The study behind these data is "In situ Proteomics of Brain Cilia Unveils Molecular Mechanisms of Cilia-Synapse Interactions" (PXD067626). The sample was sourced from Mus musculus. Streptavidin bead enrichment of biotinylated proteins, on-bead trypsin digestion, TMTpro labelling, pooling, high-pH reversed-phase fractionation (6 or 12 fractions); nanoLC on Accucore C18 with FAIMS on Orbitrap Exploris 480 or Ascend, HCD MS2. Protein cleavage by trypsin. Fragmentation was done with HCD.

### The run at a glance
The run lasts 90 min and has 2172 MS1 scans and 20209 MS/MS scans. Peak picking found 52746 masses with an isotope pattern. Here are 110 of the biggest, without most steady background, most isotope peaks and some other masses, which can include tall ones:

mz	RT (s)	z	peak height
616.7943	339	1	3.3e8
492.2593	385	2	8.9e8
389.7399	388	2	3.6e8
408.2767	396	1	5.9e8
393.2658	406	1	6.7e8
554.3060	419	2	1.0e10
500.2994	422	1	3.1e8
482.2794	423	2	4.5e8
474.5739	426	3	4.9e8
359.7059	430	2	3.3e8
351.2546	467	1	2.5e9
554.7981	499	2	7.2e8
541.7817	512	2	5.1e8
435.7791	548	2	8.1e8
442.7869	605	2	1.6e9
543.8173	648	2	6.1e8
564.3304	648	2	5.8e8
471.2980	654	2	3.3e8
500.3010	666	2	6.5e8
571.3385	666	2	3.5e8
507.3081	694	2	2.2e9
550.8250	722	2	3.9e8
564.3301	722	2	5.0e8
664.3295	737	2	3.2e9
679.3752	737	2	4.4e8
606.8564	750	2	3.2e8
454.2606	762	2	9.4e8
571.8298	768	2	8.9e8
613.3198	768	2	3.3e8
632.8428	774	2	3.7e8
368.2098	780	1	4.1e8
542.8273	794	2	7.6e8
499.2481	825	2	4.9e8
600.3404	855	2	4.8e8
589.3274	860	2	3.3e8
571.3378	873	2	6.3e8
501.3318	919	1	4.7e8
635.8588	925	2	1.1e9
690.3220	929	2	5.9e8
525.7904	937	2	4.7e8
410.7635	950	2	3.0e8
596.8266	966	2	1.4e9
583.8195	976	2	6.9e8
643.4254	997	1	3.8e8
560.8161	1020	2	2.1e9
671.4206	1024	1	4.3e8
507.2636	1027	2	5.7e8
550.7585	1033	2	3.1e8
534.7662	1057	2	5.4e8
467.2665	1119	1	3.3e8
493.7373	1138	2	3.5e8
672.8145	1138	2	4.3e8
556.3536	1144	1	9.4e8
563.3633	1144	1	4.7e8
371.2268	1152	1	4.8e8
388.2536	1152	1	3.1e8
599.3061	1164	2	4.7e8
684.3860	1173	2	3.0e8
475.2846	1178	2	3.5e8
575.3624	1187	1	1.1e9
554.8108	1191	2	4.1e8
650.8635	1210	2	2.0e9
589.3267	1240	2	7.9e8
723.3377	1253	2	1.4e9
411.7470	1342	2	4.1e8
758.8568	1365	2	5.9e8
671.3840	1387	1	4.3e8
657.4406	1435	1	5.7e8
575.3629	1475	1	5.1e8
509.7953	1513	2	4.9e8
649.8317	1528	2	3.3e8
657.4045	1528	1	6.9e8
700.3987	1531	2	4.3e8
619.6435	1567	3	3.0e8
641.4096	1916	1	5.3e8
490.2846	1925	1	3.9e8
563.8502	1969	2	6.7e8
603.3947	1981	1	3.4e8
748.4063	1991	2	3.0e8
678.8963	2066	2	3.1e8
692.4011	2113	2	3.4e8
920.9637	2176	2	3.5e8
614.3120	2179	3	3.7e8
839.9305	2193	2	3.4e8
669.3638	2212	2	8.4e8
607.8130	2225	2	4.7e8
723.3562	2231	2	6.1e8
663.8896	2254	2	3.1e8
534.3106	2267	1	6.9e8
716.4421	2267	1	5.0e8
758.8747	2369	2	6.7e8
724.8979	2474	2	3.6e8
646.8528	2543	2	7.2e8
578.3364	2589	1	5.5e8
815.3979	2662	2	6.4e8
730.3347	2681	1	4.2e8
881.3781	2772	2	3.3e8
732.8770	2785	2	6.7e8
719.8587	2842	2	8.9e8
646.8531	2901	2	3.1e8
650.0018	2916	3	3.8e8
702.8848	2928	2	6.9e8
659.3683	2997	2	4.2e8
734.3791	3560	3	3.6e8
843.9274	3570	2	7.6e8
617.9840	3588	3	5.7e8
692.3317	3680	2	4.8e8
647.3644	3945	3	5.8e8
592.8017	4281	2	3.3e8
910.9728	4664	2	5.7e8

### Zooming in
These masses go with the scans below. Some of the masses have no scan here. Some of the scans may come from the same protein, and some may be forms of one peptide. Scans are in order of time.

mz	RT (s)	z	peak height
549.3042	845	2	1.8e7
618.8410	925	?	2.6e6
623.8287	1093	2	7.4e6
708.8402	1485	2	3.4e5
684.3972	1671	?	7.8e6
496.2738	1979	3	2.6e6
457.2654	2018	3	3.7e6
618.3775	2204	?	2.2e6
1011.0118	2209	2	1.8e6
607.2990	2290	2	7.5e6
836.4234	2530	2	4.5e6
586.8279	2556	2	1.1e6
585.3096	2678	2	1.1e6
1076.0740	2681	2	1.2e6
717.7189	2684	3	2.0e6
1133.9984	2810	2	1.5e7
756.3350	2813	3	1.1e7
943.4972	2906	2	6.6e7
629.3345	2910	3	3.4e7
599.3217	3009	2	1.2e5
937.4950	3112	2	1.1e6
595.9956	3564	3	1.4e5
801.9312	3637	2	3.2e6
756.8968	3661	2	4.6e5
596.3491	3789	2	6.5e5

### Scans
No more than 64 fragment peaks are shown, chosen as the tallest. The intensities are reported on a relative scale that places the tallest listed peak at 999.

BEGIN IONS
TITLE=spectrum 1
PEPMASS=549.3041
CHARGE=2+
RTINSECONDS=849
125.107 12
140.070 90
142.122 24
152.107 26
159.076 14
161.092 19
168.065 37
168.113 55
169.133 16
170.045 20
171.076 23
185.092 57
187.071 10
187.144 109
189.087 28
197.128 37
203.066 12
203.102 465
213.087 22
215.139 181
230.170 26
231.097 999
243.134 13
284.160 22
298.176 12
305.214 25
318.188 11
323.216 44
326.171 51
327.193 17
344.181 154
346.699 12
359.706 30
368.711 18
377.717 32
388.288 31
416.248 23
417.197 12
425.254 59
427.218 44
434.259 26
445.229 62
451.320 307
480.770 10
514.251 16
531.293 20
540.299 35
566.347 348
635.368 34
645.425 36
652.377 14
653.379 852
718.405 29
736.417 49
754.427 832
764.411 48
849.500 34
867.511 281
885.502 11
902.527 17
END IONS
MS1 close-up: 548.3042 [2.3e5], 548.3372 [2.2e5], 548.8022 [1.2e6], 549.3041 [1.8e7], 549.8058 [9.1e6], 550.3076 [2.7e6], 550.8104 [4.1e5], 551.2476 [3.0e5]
Rank 1: TELTSDK[+304.2071], 0.98
Protein: Syndecan-2 (Sdc2, P43407)
Identified fragments: 231.097 [b(2)] | 653.379 [y(3)] | 754.427 [y(4)] | 203.102 [a(2)] | 566.347 [y(2)] | 451.320 [y(1)] | 867.511 [y(5)] | 215.139 [int. LT] | 344.181 [b(3)] | 187.144 [int. LT-CO] | 445.229 [b(4)] | 425.254 [y(5)-H2O++] | 326.171 [b(3)-H2O] | 736.417 [y(4)-H2O] | 427.218 [b(4)-H2O] | 197.128 [int. LT-H2O] | 540.299 [prec-H2O++] | 635.368 [y(3)-H2O] | 849.500 [y(5)-H2O] | 377.717 [y(4)++] | 189.087 [int. TS] | 434.259 [y(5)++] | 305.214 [intact tag] | 171.076 [int. TS-H2O] | 213.087 [b(2)-H2O] | 161.092 [int. TS-CO] | 368.711 [y(4)-H2O++] | 514.251 [b(5)-H2O] | 243.134 [int. EL] | 417.197 [int. LTSD] | 203.066 [int. SD]

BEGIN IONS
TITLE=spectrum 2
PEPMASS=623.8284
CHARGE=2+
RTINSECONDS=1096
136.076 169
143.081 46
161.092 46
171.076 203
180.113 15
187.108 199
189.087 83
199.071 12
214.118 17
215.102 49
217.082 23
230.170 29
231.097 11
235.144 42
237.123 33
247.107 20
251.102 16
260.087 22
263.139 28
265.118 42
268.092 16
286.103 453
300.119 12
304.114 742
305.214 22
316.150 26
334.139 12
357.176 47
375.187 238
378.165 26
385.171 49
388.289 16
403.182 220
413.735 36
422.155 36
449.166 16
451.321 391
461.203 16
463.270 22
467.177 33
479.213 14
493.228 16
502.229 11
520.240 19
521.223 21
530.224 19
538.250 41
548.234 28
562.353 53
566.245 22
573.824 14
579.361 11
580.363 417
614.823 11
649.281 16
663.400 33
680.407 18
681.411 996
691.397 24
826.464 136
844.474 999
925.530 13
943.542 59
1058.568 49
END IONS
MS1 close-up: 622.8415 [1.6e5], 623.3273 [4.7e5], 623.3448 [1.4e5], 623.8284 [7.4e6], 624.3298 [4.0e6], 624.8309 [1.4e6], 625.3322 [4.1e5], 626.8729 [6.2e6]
Rank 1: STDVYTEK[+304.2071], 0.99
Protein: Syndecan-2 (Sdc2, P43407)
Identified fragments: 844.474 [y(4)] | 681.411 [y(3)] | 304.114 [b(3)] | 286.103 [b(3)-H2O] | 580.363 [y(2)] | 451.321 [y(1)] | 375.187 [a(4)] | 403.182 [b(4)] | 171.076 [b(2)-H2O] | 187.108 [int. DV-CO] | 136.076 [Y immonium] | 826.464 [y(4)-H2O] | 189.087 [b(2)] | 943.542 [y(5)] | 562.353 [y(2)-H2O] | 385.171 [b(4)-H2O] | 1058.568 [y(6)] | 215.102 [int. DV] | 161.092 [a(2)] | 235.144 [int. VY-CO] | 265.118 [int. YT] | 538.250 [a(5)] | 413.735 [y(4)-H2O++] | 663.400 [y(3)-H2O] | 237.123 [int. YT-CO] | 548.234 [b(5)-H2O] | 263.139 [int. VY] | 316.150 [int. TDV] | 378.165 [int. DVY] | 217.082 [int. TD] | 305.214 [intact tag] | 566.245 [b(5)] | 463.270 [y(5)-H2O++] | 247.107 [int. YT-H2O] | 493.228 [int. VYTE] | 649.281 [b(6)-H2O] | 479.213 [int. TDVY] | 925.530 [y(5)-H2O] | 199.071 [int. TD-H2O] | 231.097 [int. TE] | 614.823 [prec-H2O++]

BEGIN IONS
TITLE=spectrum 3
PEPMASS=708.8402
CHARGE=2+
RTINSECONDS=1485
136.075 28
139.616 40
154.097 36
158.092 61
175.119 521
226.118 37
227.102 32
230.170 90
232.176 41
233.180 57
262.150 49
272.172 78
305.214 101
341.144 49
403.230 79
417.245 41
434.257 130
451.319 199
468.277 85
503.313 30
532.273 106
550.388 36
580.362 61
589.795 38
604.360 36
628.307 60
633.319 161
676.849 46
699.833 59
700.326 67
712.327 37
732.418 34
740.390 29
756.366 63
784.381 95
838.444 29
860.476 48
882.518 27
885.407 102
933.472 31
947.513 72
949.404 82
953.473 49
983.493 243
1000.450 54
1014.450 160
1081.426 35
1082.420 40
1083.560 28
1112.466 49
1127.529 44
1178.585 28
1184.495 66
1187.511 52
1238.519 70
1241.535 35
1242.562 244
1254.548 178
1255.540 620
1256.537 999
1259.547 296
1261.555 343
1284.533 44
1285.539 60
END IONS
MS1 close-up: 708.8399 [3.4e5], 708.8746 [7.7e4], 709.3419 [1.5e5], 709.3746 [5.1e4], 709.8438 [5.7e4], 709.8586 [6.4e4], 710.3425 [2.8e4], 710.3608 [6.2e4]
Rank 1: [+304.2071]-YC[+57.0215]QEELDR, 0.99
Protein: Guanylate-binding protein 6 (Gbp6, A0A0G2JDV3) (or a close relative)
Identified fragments: 175.119 [y(1)] | 1242.562 [b(7)] | 1014.450 [b(5)] | 532.273 [y(4)] | 885.407 [b(4)] | 305.214 [intact tag] | 468.277 [b(1)] | 949.404 [y(7)] | 403.230 [y(3)] | 700.326 [prec-NH3++] | 756.366 [b(3)] | 158.092 [y(1)-NH3] | 628.307 [b(2)] | 699.833 [prec-H2O++] | 1127.529 [b(6)] | 136.075 [Y immonium]

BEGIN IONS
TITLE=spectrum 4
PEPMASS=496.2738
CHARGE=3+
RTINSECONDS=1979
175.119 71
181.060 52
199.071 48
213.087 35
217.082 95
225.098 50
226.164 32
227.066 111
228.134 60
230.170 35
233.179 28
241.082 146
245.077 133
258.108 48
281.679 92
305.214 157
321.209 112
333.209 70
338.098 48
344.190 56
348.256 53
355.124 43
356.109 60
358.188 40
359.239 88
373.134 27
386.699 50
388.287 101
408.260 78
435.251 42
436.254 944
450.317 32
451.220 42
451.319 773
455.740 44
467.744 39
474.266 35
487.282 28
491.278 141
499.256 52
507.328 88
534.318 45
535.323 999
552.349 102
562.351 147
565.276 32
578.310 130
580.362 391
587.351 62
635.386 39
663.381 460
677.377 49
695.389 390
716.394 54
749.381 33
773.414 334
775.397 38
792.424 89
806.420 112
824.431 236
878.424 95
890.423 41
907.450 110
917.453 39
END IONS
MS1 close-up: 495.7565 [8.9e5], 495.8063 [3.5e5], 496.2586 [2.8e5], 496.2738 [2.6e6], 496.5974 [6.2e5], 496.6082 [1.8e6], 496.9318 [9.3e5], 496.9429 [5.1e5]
Rank 1: [+304.2071]-MVQEDEK[+304.2071], 0.99
Protein: Rho guanine nucleotide exchange factor 9 (Arhgef9, Q3UTH8)
Identified fragments: 535.323 [b(2)] | 436.254 [b(1)] | 451.319 [y(1)] | 663.381 [b(3)] | 580.362 [y(2)] | 695.389 [y(3)] | 824.431 [y(4)] | 305.214 [intact tag] | 562.351 [y(2)-H2O] | 245.077 [int. ED] | 806.420 [y(4)-H2O] | 227.066 [int. ED-H2O] | 907.450 [b(5)] | 217.082 [int. ED-CO] | 281.679 [y(2)-H2O++] | 792.424 [b(4)] | 507.328 [a(2)] | 408.260 [a(1)] | 228.134 [int. VQ] | 677.377 [y(3)-H2O] | 258.108 [int. QE] | 355.124 [int. QED-H2O] | 890.423 [b(5)-NH3] | 467.744 [y(5)-H2O++] | 635.386 [a(3)] | 775.397 [b(4)-NH3] | 226.164 [y(1)++] | 373.134 [int. QED]
Likely co-fragmented peptide: [+304.2071]-ADSHGELDLAR [z=3] - 175.119 [y(1)] | 359.239 [y(3)] | 474.266 [y(4)] | 491.278 [b(2)] | 578.310 [b(3)] | 587.351 [y(5)] | 716.394 [y(6)] | 773.414 [y(7)]

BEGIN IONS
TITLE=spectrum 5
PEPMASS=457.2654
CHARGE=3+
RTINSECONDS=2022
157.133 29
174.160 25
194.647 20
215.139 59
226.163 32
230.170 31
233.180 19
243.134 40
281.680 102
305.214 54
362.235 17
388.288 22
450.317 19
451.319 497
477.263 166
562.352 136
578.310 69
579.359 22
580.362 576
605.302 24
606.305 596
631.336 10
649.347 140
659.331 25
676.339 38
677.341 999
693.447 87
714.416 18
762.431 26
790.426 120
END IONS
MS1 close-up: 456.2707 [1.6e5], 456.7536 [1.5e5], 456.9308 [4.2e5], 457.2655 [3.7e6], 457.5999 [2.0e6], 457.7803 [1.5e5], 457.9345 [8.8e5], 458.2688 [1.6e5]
Rank 1: [+304.2071]-GDEAIEK[+304.2071], 0.75; or [+304.2071]-GDEALEK[+304.2071], 0.25
The sequence fits with Ile and with Leu.
Protein: Actin-related protein 3 (Actr3, Q99JY9) (or a close relative)
Identified fragments for the first candidate: 677.341 [b(4)] | 606.305 [b(3)] | 580.362 [y(2)] | 451.319 [y(1)] | 477.263 [b(2)] | 649.347 [a(4)] | 562.352 [y(2)-H2O] | 790.426 [b(5)] | 281.680 [y(2)-H2O++] | 693.447 [y(3)] | 578.310 [a(3)] | 215.139 [int. IE-CO] | 305.214 [intact tag] | 243.134 [int. IE] | 226.163 [y(1)++] | 762.431 [a(5)] | 659.331 [b(4)-H2O] | 362.235 [b(1)]

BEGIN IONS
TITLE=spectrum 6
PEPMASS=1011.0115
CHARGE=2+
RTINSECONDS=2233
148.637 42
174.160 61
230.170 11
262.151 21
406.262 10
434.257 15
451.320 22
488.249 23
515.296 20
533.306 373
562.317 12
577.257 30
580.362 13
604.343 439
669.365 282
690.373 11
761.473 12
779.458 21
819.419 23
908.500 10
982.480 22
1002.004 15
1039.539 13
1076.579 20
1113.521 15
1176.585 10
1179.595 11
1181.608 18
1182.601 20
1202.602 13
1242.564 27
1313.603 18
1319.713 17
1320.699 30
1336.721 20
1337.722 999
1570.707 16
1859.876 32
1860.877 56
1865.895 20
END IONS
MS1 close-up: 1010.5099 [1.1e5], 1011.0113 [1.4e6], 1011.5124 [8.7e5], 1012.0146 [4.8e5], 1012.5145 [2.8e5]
Rank 1: [+304.2071]-EQQEYMEAQEK[+304.2071], 0.90
Protein: Guanylate-binding protein 6 (Gbp6, A0A0G2JDV3)
Identified fragments: 1242.564 [b(7)] | 819.419 [b(4)] | 451.320 [y(1)] | 982.480 [b(5)] | 779.458 [y(4)] | 1313.603 [b(8)] | 1570.707 [b(10)] | 1113.521 [b(6)] | 1002.004 [prec-H2O++] | 434.257 [b(1)] | 1202.602 [y(7)] | 580.362 [y(2)] | 1039.539 [y(6)] | 562.317 [b(2)] | 690.373 [b(3)] | 908.500 [y(5)] | 406.262 [a(1)]

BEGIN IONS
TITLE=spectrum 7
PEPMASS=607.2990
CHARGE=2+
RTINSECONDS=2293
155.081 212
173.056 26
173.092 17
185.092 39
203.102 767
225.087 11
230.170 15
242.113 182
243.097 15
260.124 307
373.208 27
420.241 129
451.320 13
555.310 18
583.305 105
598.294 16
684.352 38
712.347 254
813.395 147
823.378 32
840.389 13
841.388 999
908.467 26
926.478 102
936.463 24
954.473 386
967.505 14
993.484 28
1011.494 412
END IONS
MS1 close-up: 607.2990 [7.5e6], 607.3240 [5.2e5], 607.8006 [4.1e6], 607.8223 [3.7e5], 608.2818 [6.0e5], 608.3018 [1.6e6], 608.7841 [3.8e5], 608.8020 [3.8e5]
Rank 1: [+304.2071]-DYEEIGPS, 0.99
Protein: Actin-related protein 3 (Actr3, Q99JY9)
Identified fragments: 841.388 [b(4)] | 203.102 [y(2)] | 1011.494 [b(6)] | 954.473 [b(5)] | 260.124 [y(3)] | 712.347 [b(3)] | 155.081 [int. GP] | 242.113 [y(3)-H2O] | 813.395 [a(4)] | 420.241 [b(1)] | 583.305 [b(2)] | 926.478 [a(5)] | 185.092 [y(2)-H2O] | 684.352 [a(3)] | 823.378 [b(4)-H2O] | 993.484 [b(6)-H2O] | 373.208 [y(4)] | 936.463 [b(5)-H2O] | 555.310 [a(2)] | 598.294 [prec-H2O++]

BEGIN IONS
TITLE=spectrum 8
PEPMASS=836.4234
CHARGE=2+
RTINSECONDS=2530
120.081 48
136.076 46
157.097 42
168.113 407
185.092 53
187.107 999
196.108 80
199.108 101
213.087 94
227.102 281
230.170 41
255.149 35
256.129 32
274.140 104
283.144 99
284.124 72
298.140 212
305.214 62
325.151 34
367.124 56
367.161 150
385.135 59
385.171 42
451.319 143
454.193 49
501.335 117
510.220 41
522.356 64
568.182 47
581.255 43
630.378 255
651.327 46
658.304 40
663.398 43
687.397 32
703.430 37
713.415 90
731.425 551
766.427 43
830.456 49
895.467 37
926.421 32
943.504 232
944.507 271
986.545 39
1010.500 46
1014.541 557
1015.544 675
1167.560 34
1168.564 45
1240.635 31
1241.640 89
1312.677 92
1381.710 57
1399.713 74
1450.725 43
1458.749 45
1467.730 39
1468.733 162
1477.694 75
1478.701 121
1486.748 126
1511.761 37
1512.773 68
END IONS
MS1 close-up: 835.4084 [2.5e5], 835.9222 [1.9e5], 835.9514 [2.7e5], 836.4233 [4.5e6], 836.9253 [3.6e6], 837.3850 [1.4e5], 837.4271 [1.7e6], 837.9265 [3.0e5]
Rank 1: none found

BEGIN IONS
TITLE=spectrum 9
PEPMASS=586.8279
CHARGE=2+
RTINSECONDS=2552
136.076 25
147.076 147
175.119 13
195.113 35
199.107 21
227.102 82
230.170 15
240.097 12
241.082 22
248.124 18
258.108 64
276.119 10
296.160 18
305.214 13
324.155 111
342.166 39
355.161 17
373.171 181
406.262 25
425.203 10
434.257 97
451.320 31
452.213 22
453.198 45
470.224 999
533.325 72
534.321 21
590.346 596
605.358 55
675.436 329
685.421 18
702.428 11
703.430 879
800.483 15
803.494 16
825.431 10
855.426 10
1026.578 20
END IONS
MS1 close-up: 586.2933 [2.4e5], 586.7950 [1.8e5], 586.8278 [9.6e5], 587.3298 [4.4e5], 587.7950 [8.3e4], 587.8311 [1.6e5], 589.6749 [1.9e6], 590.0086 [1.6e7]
Rank 1: [+304.2071]-EVGIPPEQ, 0.99
Protein: Actin-related protein 3 (Actr3, Q99JY9) (or a close relative)
Identified fragments: 470.224 [y(4)] | 703.430 [b(4)] | 590.346 [b(3)] | 675.436 [a(4)] | 373.171 [y(3)] | 147.076 [y(1)] | 324.155 [int. PPE] | 434.257 [b(1)] | 227.102 [int. PE] | 533.325 [b(2)] | 258.108 [y(2)-H2O] | 453.198 [y(4)-NH3] | 195.113 [int. PP] | 406.262 [a(1)] | 452.213 [y(4)-H2O] | 199.107 [int. PE-CO] | 1026.578 [b(7)] | 685.421 [b(4)-H2O] | 355.161 [y(3)-H2O] | 800.483 [b(5)] | 305.214 [intact tag] | 276.119 [y(2)]

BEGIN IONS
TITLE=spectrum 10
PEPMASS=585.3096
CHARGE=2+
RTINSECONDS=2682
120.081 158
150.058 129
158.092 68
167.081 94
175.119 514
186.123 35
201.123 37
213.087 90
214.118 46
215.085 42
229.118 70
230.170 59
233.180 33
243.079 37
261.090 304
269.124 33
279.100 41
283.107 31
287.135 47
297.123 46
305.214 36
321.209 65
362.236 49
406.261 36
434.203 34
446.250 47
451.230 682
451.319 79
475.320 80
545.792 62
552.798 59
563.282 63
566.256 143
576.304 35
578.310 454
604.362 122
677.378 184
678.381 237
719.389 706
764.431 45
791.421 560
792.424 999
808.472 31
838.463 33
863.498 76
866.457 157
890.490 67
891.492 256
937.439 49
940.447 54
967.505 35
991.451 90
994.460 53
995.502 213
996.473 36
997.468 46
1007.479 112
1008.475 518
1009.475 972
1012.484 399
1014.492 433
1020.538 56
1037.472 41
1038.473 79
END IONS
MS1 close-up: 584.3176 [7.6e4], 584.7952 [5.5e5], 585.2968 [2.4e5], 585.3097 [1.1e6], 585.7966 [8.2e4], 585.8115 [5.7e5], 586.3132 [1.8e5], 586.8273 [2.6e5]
Rank 1: [+304.2071]-GLEDFER, 0.99
Protein: cAMP-dependent protein kinase catalytic subunit beta (Prkacb, P68181)
Identified fragments: 719.389 [b(4)] | 451.230 [y(3)] | 175.119 [y(1)] | 995.502 [b(6)] | 120.081 [F immonium] | 866.457 [b(5)] | 566.256 [y(4)] | 604.362 [b(3)] | 475.320 [b(2)] | 158.092 [y(1)-NH3] | 362.236 [b(1)] | 287.135 [y(2)-NH3] | 305.214 [intact tag] | 967.505 [a(6)] | 576.304 [prec-H2O++] | 434.203 [y(3)-NH3] | 838.463 [a(5)]

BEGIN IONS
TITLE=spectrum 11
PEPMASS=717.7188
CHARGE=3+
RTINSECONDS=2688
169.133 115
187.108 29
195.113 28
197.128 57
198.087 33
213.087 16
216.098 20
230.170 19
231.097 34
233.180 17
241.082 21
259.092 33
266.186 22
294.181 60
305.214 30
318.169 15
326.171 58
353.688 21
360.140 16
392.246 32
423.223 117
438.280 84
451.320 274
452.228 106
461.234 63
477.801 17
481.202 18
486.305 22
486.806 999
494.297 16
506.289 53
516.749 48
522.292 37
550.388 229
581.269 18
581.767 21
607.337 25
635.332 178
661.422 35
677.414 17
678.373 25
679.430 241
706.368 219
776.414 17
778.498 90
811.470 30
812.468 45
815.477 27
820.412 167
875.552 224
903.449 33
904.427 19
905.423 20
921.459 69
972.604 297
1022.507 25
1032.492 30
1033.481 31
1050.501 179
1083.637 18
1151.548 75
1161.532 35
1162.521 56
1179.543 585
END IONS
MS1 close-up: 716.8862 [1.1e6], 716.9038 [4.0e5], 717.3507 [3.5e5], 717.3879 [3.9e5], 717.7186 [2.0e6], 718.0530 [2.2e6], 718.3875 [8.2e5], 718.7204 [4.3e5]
Rank 1: [+304.2071]-SNEANTEEPPVEVK[+304.2071], 0.99
Protein: Triacylglycerol hydrolase DDHD2 (Ddhd2, Q80Y98)
Identified fragments: 486.806 [y(6)++] | 1179.543 [b(8)] | 972.604 [y(6)] | 451.320 [y(1)] | 679.430 [y(3)] | 550.388 [y(2)] | 875.552 [y(5)] | 706.368 [b(4)] | 1050.501 [b(7)] | 635.332 [b(3)] | 820.412 [b(5)] | 423.223 [int. EPPV] | 169.133 [int. PV-CO] | 778.498 [y(4)] | 438.280 [y(5)++] | 1151.548 [a(8)] | 921.459 [b(6)] | 294.181 [int. PPV] | 326.171 [int. PVE] | 197.128 [int. PV] | 1162.521 [b(8)-NH3] | 506.289 [b(2)] | 522.292 [int. PPVEV] | 1161.532 [b(8)-H2O] | 661.422 [y(3)-H2O] | 231.097 [int. TE] | 259.092 [int. EE] | 198.087 [int. NT-H2O] | 903.449 [b(6)-H2O] | 392.246 [b(1)] | 1033.481 [b(7)-NH3] | 1032.492 [b(7)-H2O] | 305.214 [intact tag] | 195.113 [int. PP] | 1022.507 [a(7)] | 678.373 [a(4)] | 607.337 [a(3)] | 241.082 [int. EE-H2O] | 216.098 [int. NT] | 905.423 [b(6)-NH3 iso1] | 904.427 [b(6)-NH3] | 1083.637 [y(7)-H2O] | 477.801 [y(6)-H2O++] | 213.087 [int. TE-H2O] | 360.140 [int. TEE]

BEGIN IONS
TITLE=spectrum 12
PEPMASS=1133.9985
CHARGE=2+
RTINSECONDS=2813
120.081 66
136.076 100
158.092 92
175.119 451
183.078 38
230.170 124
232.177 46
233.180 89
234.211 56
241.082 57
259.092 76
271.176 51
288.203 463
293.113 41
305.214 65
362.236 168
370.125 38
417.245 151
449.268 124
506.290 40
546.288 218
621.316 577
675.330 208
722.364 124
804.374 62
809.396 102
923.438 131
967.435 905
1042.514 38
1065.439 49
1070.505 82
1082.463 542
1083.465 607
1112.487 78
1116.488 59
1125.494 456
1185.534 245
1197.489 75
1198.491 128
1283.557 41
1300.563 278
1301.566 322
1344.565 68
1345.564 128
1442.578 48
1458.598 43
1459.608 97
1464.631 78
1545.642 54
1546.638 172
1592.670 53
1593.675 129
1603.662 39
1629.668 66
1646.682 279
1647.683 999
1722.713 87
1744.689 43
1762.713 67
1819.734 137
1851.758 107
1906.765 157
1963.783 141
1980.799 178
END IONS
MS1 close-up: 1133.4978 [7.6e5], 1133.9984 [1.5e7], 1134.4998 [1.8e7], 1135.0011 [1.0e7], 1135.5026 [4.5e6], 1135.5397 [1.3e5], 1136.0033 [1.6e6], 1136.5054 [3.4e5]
Rank 1: [+304.2071]-GSGDTSNFDDYEEEEIR, 0.99
Protein: cAMP-dependent protein kinase catalytic subunit beta (Prkacb, P68181)
Identified fragments: 967.435 [y(7)] | 1083.465 [y(8) iso1] | 621.316 [b(4)] | 1082.463 [y(8)] | 288.203 [y(2)] | 1125.494 [prec-NH3++] | 175.119 [y(1)] | 1301.566 [b(10) iso1] | 1646.682 [y(13)] | 1300.563 [b(10)] | 1185.534 [b(9)] | 546.288 [y(4)] | 675.330 [y(5)] | 362.236 [b(1)] | 417.245 [y(3)] | 923.438 [b(7)] | 449.268 [b(2)] | 722.364 [b(5)] | 809.396 [b(6)] | 136.076 [Y immonium] | 158.092 [y(1)-NH3] | 1070.505 [b(8)] | 259.092 [int. EE] | 1197.489 [y(9)] | 1344.565 [y(10)] | 120.081 [F immonium] | 1629.668 [y(13)-NH3] | 305.214 [intact tag] | 804.374 [y(6)] | 241.082 [int. EE-H2O] | 1545.642 [y(12)] | 1592.670 [b(12)] | 271.176 [y(2)-NH3] | 1065.439 [y(8)-NH3] | 1744.689 [y(14)-NH3] | 1458.598 [y(11)] | 293.113 [int. YE] | 506.290 [b(3)] | 1042.514 [a(8)]

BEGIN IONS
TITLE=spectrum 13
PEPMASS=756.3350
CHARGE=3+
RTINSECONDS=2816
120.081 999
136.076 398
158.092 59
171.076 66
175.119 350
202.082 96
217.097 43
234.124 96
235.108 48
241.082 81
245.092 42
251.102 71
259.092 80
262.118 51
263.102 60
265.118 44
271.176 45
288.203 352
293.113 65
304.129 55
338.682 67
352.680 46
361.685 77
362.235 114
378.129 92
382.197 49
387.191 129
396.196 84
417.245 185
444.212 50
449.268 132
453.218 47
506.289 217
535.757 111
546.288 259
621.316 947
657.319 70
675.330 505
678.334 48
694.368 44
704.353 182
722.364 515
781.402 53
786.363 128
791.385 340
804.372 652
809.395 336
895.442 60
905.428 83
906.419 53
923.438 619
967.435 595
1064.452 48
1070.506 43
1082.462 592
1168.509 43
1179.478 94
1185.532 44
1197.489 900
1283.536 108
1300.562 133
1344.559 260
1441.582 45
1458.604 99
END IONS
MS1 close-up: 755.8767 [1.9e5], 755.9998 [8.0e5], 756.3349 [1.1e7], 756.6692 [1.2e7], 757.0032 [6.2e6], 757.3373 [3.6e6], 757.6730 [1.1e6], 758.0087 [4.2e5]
The same neutral mass as scan 12, in a different charge state and at about the same time. The peaks in common include that scan's y(4), y(5), y(6), y(7), y(8), y(9), y(10) and y(11).
Rank 1: [+304.2071]-GSGDTSNFDDYEEEEIR, 0.99
Protein: cAMP-dependent protein kinase catalytic subunit beta (Prkacb, P68181)
Identified fragments: 120.081 [F immonium] | 621.316 [b(4)] | 1197.489 [y(9)] | 804.372 [y(6)] | 923.438 [b(7)] | 967.435 [y(7)] | 1082.462 [y(8)] | 722.364 [b(5)] | 675.330 [y(5)] | 136.076 [Y immonium] | 288.203 [y(2)] | 175.119 [y(1)] | 791.385 [b(6)-H2O] | 809.395 [b(6)] | 1344.559 [y(10)] | 546.288 [y(4)] | 506.289 [b(3)] | 417.245 [y(3)] | 704.353 [b(5)-H2O] | 1300.562 [b(10)] | 449.268 [b(2)] | 786.363 [y(6)-H2O] | 362.235 [b(1)] | 1283.536 [b(10)-NH3] | 1458.604 [y(11)] | 202.082 [int. SN] | 234.124 [int. NF-CO] | 1179.478 [y(9)-H2O] | 378.129 [int. FDD] | 905.428 [b(7)-H2O] | 241.082 [int. EE-H2O] | 259.092 [int. EE] | 657.319 [y(5)-H2O] | 293.113 [int. YE] | 895.442 [a(7)] | 263.102 [int. FD] | 158.092 [y(1)-NH3] | 906.419 [b(7)-NH3] | 781.402 [a(6)] | 262.118 [int. NF] | 1064.452 [y(8)-H2O] | 235.108 [int. FD-CO] | 1441.582 [y(11)-NH3] | 271.176 [y(2)-NH3] | 694.368 [a(5)] | 265.118 [int. YE-CO] | 1185.532 [b(9)] | 1070.506 [b(8)] | 1168.509 [b(9)-NH3]

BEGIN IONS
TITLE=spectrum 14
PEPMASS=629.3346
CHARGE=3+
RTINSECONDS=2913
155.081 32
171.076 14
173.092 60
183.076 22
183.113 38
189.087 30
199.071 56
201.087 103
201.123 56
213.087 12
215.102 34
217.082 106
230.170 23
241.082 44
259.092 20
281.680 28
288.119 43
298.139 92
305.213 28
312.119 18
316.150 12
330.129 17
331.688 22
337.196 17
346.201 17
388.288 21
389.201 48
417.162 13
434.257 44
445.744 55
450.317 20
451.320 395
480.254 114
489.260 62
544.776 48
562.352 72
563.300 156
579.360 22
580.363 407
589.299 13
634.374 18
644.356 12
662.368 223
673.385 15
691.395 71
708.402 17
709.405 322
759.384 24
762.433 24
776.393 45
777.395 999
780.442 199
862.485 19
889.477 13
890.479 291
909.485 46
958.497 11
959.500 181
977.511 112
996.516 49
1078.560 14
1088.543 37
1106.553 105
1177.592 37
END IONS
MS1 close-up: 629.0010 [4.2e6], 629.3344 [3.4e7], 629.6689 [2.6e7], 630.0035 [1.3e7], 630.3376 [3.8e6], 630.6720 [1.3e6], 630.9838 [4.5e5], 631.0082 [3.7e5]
Rank 1: [+304.2071]-EEVDISEAEEK[+304.2071], 0.99
Protein: Syndecan-2 (Sdc2, P43407)
Identified fragments: 777.395 [b(4)] | 580.363 [y(2)] | 451.320 [y(1)] | 709.405 [y(3)] | 890.479 [b(5)] | 662.368 [b(3)] | 780.442 [y(4)] | 959.500 [b(6)-H2O] | 563.300 [b(2)] | 977.511 [b(6)] | 217.082 [int. SE] | 1106.553 [b(7)] | 201.087 [int. EA] | 298.139 [int. DIS-H2O] | 562.352 [y(2)-H2O] | 691.395 [y(3)-H2O] | 173.092 [int. EA-CO] | 201.123 [int. IS] | 199.071 [int. SE-H2O] | 996.516 [y(6)] | 909.485 [y(5)] | 434.257 [b(1)] | 241.082 [int. EE-H2O] | 288.119 [int. SEA] | 183.113 [int. IS-H2O] | 1177.592 [b(8)] | 1088.543 [b(7)-H2O] | 215.102 [int. VD] | 189.087 [int. SE-CO] | 305.213 [intact tag] | 281.680 [y(2)-H2O++] | 762.433 [y(4)-H2O] | 759.384 [b(4)-H2O] | 183.076 [int. EA-H2O] | 259.092 [int. EE] | 862.485 [a(5)] | 312.119 [int. EAE-H2O] | 634.374 [a(3)] | 346.201 [y(3)-H2O++] | 330.129 [int. EAE] | 1078.560 [a(7)] | 417.162 [int. SEAE] | 316.150 [int. DIS] | 644.356 [b(3)-H2O]

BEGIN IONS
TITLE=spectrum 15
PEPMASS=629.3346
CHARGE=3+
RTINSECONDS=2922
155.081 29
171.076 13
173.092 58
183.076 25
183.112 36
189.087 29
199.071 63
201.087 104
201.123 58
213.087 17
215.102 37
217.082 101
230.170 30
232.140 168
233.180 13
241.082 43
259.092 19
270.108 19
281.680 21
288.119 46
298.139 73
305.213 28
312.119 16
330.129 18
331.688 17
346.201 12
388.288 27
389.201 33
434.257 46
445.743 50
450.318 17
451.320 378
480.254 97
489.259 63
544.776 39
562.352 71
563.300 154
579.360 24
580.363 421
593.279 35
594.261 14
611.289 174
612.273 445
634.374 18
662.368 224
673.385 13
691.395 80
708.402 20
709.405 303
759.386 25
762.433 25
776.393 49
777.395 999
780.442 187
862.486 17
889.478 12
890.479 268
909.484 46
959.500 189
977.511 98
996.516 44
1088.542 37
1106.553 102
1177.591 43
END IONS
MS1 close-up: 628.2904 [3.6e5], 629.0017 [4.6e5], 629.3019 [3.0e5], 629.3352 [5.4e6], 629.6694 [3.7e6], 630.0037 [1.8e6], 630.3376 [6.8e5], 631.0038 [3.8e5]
The same precursor as scan 14 and at about the same time. Shared peaks include that scan's b(7), b(8), y(1), y(2), y(3), y(4), y(5) and y(6).
Rank 1: [+304.2071]-EEVDISEAEEK[+304.2071], 0.99
Protein: Syndecan-2 (Sdc2, P43407)
Identified fragments: 777.395 [b(4)] | 580.363 [y(2)] | 451.320 [y(1)] | 709.405 [y(3)] | 890.479 [b(5)] | 662.368 [b(3)] | 959.500 [b(6)-H2O] | 780.442 [y(4)] | 563.300 [b(2)] | 201.087 [int. EA] | 1106.553 [b(7)] | 217.082 [int. SE] | 977.511 [b(6)] | 691.395 [y(3)-H2O] | 562.352 [y(2)-H2O] | 199.071 [int. SE-H2O] | 173.092 [int. EA-CO] | 201.123 [int. IS] | 434.257 [b(1)] | 288.119 [int. SEA] | 909.484 [y(5)] | 996.516 [y(6)] | 241.082 [int. EE-H2O] | 1177.591 [b(8)] | 215.102 [int. VD] | 1088.542 [b(7)-H2O] | 183.112 [int. IS-H2O] | 189.087 [int. SE-CO] | 305.213 [intact tag] | 183.076 [int. EA-H2O] | 759.386 [b(4)-H2O] | 762.433 [y(4)-H2O] | 281.680 [y(2)-H2O++] | 259.092 [int. EE] | 270.108 [int. SEA-H2O] | 634.374 [a(3)] | 330.129 [int. EAE] | 862.486 [a(5)] | 312.119 [int. EAE-H2O] | 346.201 [y(3)-H2O++]

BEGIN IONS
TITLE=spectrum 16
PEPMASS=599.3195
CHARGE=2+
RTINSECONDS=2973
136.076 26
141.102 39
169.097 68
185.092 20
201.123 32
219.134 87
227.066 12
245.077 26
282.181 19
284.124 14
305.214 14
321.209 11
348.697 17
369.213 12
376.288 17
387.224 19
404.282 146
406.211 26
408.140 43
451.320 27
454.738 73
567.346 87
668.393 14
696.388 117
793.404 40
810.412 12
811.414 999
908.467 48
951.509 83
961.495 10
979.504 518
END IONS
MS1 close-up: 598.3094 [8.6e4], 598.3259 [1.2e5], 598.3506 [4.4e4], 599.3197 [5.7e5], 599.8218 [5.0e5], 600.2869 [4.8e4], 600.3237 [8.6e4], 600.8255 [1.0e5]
Rank 1: [+304.2071]-VYEDPALS, 0.99
Protein: Exocyst complex component 7 (Exoc7, O35250)
Identified fragments: 811.414 [b(4)] | 979.504 [b(6)] | 404.282 [b(1)] | 696.388 [b(3)] | 567.346 [b(2)] | 219.134 [y(2)] | 951.509 [a(6)] | 169.097 [int. PA] | 908.467 [b(5)] | 408.140 [int. YED] | 793.404 [b(4)-H2O] | 141.102 [int. PA-CO] | 201.123 [y(2)-H2O] | 245.077 [int. ED] | 136.076 [Y immonium] | 387.224 [y(4)] | 282.181 [int. PAL] | 376.288 [a(1)] | 284.124 [int. DPA] | 305.214 [intact tag] | 668.393 [a(3)] | 369.213 [y(4)-H2O] | 227.066 [int. ED-H2O] | 961.495 [b(6)-H2O]

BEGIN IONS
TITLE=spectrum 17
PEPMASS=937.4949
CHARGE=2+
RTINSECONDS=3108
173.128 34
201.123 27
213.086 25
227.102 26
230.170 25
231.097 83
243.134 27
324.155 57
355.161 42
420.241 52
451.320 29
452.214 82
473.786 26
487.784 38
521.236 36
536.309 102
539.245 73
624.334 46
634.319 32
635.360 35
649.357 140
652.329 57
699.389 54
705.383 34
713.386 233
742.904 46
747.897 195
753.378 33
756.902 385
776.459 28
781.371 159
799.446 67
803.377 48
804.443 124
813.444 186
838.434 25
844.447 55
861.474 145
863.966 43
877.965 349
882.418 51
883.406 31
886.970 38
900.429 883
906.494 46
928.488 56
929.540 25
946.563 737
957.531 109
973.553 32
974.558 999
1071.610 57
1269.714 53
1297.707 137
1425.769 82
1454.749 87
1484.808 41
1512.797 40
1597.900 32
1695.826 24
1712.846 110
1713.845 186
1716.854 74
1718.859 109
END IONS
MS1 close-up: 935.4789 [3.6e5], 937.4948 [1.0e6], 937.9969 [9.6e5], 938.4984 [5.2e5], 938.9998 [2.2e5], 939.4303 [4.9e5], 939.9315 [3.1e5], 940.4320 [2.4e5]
Rank 1: [+304.2071]-DREVGIPPEQSLET, 0.99
Protein: Actin-related protein 3 (Actr3, Q99JY9)
Identified fragments: 974.558 [b(6)] | 900.429 [y(8)] | 946.563 [a(6)] | 756.902 [b(11)++] | 877.965 [b(13)++] | 713.386 [b(10)++] | 747.897 [b(11)-H2O++] | 813.444 [b(12)++] | 861.474 [b(5)] | 649.357 [b(9)++] | 1297.707 [b(9)] | 957.531 [b(6)-NH3] | 536.309 [b(7)++] | 1454.749 [y(13)] | 231.097 [y(2)-H2O] | 452.214 [int. PPEQ] | 1425.769 [b(10)] | 539.245 [int. PPEQS] | 324.155 [int. PPE] | 1071.610 [b(7)] | 652.329 [int. PPEQSL] | 928.488 [prec-H2O++] | 844.447 [b(5)-NH3] | 1269.714 [a(9)] | 420.241 [b(1)] | 882.418 [y(8)-H2O] | 803.377 [y(7)] | 355.161 [int. PEQ] | 1484.808 [a(11)] | 1512.797 [b(11)] | 705.383 [b(3)] | 173.128 [int. SL-CO] | 883.406 [y(8)-NH3] | 243.134 [int. LE] | 201.123 [int. SL] | 227.102 [int. PE]

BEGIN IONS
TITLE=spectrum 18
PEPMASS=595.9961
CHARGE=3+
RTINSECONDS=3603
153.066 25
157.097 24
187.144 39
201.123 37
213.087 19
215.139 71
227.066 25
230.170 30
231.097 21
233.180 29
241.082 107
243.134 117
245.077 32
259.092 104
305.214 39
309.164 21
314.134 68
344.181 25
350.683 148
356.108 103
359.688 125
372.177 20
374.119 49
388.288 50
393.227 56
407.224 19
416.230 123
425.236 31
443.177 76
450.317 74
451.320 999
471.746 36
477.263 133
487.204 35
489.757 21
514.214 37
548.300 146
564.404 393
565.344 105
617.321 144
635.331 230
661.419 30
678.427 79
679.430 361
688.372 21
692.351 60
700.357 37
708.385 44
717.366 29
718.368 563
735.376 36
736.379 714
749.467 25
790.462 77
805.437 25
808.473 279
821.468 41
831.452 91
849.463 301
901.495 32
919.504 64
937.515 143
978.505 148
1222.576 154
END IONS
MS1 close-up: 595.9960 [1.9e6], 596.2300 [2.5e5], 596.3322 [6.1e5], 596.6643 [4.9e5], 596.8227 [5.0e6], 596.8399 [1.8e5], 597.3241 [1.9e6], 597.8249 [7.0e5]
Rank 1: [+304.2071]-GDASTLEEDLK[+304.2071], 0.99
Protein: Triacylglycerol hydrolase DDHD2 (Ddhd2, Q80Y98)
Identified fragments: 451.320 [y(1)] | 736.379 [b(5)] | 718.368 [b(5)-H2O] | 564.404 [y(2)] | 679.430 [y(3)] | 849.463 [b(6)] | 808.473 [y(4)] | 635.331 [b(4)] | 1222.576 [b(9)] | 978.505 [b(7)] | 548.300 [b(3)] | 617.321 [b(4)-H2O] | 937.515 [y(5)] | 477.263 [b(2)] | 243.134 [int. LE] | 241.082 [int. EE-H2O] | 259.092 [int. EE] | 356.108 [int. EED-H2O] | 831.452 [b(6)-H2O] | 790.462 [y(4)-H2O] | 215.139 [int. TL] | 919.504 [y(5)-H2O] | 374.119 [int. EED] | 708.385 [a(5)] | 821.468 [a(6)] | 305.214 [intact tag] | 187.144 [int. TL-CO] | 487.204 [int. LEED] | 245.077 [int. ED] | 661.419 [y(3)-H2O] | 227.066 [int. ED-H2O] | 344.181 [int. TLE] | 231.097 [int. EE-CO] | 372.177 [int. LEE]

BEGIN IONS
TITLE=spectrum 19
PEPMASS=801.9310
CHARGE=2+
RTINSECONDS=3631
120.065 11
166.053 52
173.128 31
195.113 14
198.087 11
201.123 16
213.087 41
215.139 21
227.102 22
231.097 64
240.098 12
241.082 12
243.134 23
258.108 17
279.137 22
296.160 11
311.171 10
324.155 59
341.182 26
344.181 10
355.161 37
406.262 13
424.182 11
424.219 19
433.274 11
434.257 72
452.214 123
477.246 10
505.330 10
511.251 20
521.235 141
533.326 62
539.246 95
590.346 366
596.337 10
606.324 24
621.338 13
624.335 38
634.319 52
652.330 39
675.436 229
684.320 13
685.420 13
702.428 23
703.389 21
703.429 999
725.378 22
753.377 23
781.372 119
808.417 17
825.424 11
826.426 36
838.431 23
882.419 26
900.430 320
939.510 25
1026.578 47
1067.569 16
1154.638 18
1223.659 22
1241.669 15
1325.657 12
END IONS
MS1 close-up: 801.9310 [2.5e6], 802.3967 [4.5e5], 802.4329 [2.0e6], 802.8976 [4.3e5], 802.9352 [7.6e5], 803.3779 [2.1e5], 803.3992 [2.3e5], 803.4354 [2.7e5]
Against scan 17, this peptide measures about 271.13 Da lighter. The peaks in common include that scan's y(8). Moved by the same mass: scan 17's b(3) to 434.257 (b(1) here), b(5) to 590.346 (b(3) here), b(6) to 703.429 (b(4) here), b(9) to 1026.578 (b(7) here), b(10) to 1154.638 (b(8) here).
Rank 1: [+304.2071]-EVGIPPEQSLET, 0.99
Protein: Actin-related protein 3 (Actr3, Q99JY9) (or a close relative)
Identified fragments: 703.429 [b(4)] | 590.346 [b(3)] | 900.430 [y(8)] | 675.436 [a(4)] | 452.214 [int. PPEQ] | 539.246 [int. PPEQS] | 434.257 [b(1)] | 231.097 [y(2)-H2O] | 533.326 [b(2)] | 324.155 [int. PPE] | 1026.578 [b(7)] | 652.330 [int. PPEQSL] | 355.161 [int. PEQ] | 173.128 [int. SL-CO] | 882.419 [y(8)-H2O] | 243.134 [int. LE] | 227.102 [int. PE] | 1223.659 [b(9)-H2O] | 215.139 [int. LE-CO] | 1154.638 [b(8)] | 258.108 [int. EQ] | 201.123 [int. SL] | 1241.669 [b(9)] | 195.113 [int. PP] | 406.262 [a(1)] | 684.320 [int. PEQSLE] | 685.420 [b(4)-H2O] | 240.098 [int. EQ-H2O] | 120.065 [y(1)] | 505.330 [a(2)] | 344.181 [y(3)-H2O]

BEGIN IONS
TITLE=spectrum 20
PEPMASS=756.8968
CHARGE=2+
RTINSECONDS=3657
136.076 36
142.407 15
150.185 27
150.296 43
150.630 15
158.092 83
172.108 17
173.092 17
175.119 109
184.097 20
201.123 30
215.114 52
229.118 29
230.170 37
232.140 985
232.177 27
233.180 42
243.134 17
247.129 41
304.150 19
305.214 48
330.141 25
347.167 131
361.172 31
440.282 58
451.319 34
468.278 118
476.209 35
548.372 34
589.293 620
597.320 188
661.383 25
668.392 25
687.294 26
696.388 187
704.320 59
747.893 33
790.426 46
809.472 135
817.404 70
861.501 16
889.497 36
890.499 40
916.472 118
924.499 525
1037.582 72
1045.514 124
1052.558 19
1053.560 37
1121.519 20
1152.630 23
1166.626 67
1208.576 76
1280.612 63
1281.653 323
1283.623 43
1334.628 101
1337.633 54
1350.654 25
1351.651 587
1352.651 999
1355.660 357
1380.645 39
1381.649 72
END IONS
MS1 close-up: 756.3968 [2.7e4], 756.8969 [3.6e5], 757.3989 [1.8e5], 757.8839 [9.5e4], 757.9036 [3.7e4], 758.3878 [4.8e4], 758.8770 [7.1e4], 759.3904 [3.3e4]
Rank 1: [+304.2071]-YEVIDIEDGR, 0.99
Protein: Rho guanine nucleotide exchange factor 9 (Arhgef9, Q3UTH8)
Identified fragments: 232.140 [y(2)] | 589.293 [y(5)] | 924.499 [b(5)] | 1281.653 [b(8)] | 597.320 [b(2)] | 696.388 [b(3)] | 809.472 [b(4)] | 347.167 [y(3)] | 1045.514 [y(9)] | 468.278 [b(1)] | 916.472 [y(8)] | 175.119 [y(1)] | 158.092 [y(1)-NH3] | 1037.582 [b(6)] | 817.404 [y(7)] | 1166.626 [b(7)] | 704.320 [y(6)] | 440.282 [a(1)] | 215.114 [y(2)-NH3] | 305.214 [intact tag] | 136.076 [Y immonium] | 476.209 [y(4)] | 747.893 [prec-H2O++] | 201.123 [int. EV-CO] | 229.118 [int. EV] | 687.294 [y(6)-NH3] | 330.141 [y(3)-NH3] | 668.392 [a(3)] | 243.134 [int. IE]

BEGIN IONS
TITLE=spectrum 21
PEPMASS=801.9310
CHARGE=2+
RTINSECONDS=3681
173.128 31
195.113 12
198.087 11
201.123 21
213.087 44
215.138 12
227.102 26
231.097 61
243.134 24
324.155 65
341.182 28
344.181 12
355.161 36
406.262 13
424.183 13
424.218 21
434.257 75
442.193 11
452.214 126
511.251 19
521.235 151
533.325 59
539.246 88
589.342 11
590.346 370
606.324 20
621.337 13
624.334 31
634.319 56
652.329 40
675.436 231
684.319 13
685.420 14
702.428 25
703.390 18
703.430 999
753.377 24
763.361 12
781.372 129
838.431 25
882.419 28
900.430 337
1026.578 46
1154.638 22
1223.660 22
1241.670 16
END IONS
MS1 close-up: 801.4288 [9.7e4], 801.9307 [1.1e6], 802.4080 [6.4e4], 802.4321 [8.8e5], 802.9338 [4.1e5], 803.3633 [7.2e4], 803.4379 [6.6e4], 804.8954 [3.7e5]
The same precursor as scan 19. Recurring here: scan 19's b(1), b(2), b(3), b(4), b(7), b(8), b(9) and y(8).
Rank 1: [+304.2071]-EVGIPPEQSLET, 0.99
Protein: Actin-related protein 3 (Actr3, Q99JY9) (or a close relative)
Identified fragments: 703.430 [b(4)] | 590.346 [b(3)] | 900.430 [y(8)] | 675.436 [a(4)] | 452.214 [int. PPEQ] | 539.246 [int. PPEQS] | 434.257 [b(1)] | 324.155 [int. PPE] | 231.097 [y(2)-H2O] | 533.325 [b(2)] | 1026.578 [b(7)] | 652.329 [int. PPEQSL] | 355.161 [int. PEQ] | 173.128 [int. SL-CO] | 882.419 [y(8)-H2O] | 227.102 [int. PE] | 243.134 [int. LE] | 1223.660 [b(9)-H2O] | 1154.638 [b(8)] | 201.123 [int. SL] | 1241.670 [b(9)] | 685.420 [b(4)-H2O] | 684.319 [int. PEQSLE] | 406.262 [a(1)] | 195.113 [int. PP] | 344.181 [y(3)-H2O] | 215.138 [int. LE-CO] | 442.193 [int. PEQS]

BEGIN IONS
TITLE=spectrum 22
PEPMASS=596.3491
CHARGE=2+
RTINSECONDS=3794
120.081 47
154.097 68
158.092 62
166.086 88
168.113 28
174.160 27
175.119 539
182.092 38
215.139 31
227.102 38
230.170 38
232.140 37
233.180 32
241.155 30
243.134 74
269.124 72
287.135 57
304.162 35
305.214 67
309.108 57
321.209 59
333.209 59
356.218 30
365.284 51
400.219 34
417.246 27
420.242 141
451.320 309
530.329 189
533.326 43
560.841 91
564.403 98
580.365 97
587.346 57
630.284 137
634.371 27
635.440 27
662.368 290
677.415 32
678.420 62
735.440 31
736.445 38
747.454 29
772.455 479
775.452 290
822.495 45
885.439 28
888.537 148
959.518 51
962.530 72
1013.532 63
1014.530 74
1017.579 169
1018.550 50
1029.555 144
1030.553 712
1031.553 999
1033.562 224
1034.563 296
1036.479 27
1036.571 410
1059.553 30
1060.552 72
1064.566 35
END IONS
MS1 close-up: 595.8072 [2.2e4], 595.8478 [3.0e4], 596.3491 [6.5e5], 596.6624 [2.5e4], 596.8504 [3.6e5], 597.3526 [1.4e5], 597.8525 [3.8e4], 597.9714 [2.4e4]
Rank 1: [+304.2071]-DLELLER, 0.99
Protein: Son of sevenless homolog 2 (Sos2, Q02384)
Identified fragments: 175.119 [y(1)] | 772.455 [y(6)] | 775.452 [b(4)] | 662.368 [b(3)] | 530.329 [y(4)] | 1017.579 [b(6)] | 888.537 [b(5)] | 420.242 [b(1)] | 305.214 [intact tag] | 158.092 [y(1)-NH3] | 587.346 [prec-H2O++] | 287.135 [y(2)-NH3] | 533.326 [b(2)] | 304.162 [y(2)] | 400.219 [y(3)-NH3] | 356.218 [int. LEL] | 747.454 [a(4)] | 417.246 [y(3)] | 634.371 [a(3)]

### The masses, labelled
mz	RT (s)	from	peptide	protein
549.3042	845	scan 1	TELTSDK[+304.2071]	Sdc2
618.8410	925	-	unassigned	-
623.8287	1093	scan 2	STDVYTEK[+304.2071]	Sdc2
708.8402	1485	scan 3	[+304.2071]-YC[+57.0215]QEELDR	Gbp6 (or a close relative)
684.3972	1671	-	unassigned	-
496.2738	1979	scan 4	[+304.2071]-MVQEDEK[+304.2071]	Arhgef9
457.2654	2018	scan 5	[+304.2071]-GDEAIEK[+304.2071] (I or L uncertain)	Actr3 (or a close relative)
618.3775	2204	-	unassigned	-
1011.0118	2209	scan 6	[+304.2071]-EQQEYMEAQEK[+304.2071]	Gbp6
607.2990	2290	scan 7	[+304.2071]-DYEEIGPS	Actr3
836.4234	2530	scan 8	unassigned	-
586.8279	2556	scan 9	[+304.2071]-EVGIPPEQ	Actr3 (or a close relative)
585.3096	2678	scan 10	[+304.2071]-GLEDFER	Prkacb
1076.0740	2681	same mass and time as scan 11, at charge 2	[+304.2071]-SNEANTEEPPVEVK[+304.2071]	Ddhd2
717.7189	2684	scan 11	[+304.2071]-SNEANTEEPPVEVK[+304.2071]	Ddhd2
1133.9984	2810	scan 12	[+304.2071]-GSGDTSNFDDYEEEEIR	Prkacb
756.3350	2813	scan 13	[+304.2071]-GSGDTSNFDDYEEEEIR	Prkacb
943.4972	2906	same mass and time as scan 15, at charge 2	[+304.2071]-EEVDISEAEEK[+304.2071]	Sdc2
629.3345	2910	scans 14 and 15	[+304.2071]-EEVDISEAEEK[+304.2071]	Sdc2
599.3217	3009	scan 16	[+304.2071]-VYEDPALS	Exoc7
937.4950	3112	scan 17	[+304.2071]-DREVGIPPEQSLET	Actr3
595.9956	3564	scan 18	[+304.2071]-GDASTLEEDLK[+304.2071]	Ddhd2
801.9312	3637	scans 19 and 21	[+304.2071]-EVGIPPEQSLET	Actr3 (or a close relative)
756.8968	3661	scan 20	[+304.2071]-YEVIDIEDGR	Arhgef9
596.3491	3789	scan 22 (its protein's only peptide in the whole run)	[+304.2071]-DLELLER	Sos2 (rests on one peptide)

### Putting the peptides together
- Scans 1, 2, 14 and 15: 3 peptides of Syndecan-2 (Sdc2, P43407). These scans cover residues 22-28, 111-121 and 128-135 of its 202 residues.
- Scans 3 and 6: 2 peptides of Guanylate-binding protein 6 (Gbp6, A0A0G2JDV3). These scans cover residues 403-410 and 507-517 of its 611 residues. 1 of the peptides could also come from a close relative.
- Scans 4 and 20: 2 peptides of Rho guanine nucleotide exchange factor 9 (Arhgef9, Q3UTH8). These scans cover residues 371-380 and 426-432 of its 516 residues.
- Scans 5, 7, 9, 17, 19 and 21: 5 peptides of Actin-related protein 3 (Actr3, Q99JY9). These scans cover residues 63-69, 210-223 and 399-406 of its 418 residues. 3 of the peptides could also come from a close relative.
- Scans 10, 12 and 13: 2 peptides of cAMP-dependent protein kinase catalytic subunit beta (Prkacb, P68181). These scans cover residues 40-46 and 321-337 of its 351 residues.
- Scans 11 and 18: 2 peptides of Triacylglycerol hydrolase DDHD2 (Ddhd2, Q80Y98). These scans cover residues 385-395 and 618-631 of its 699 residues.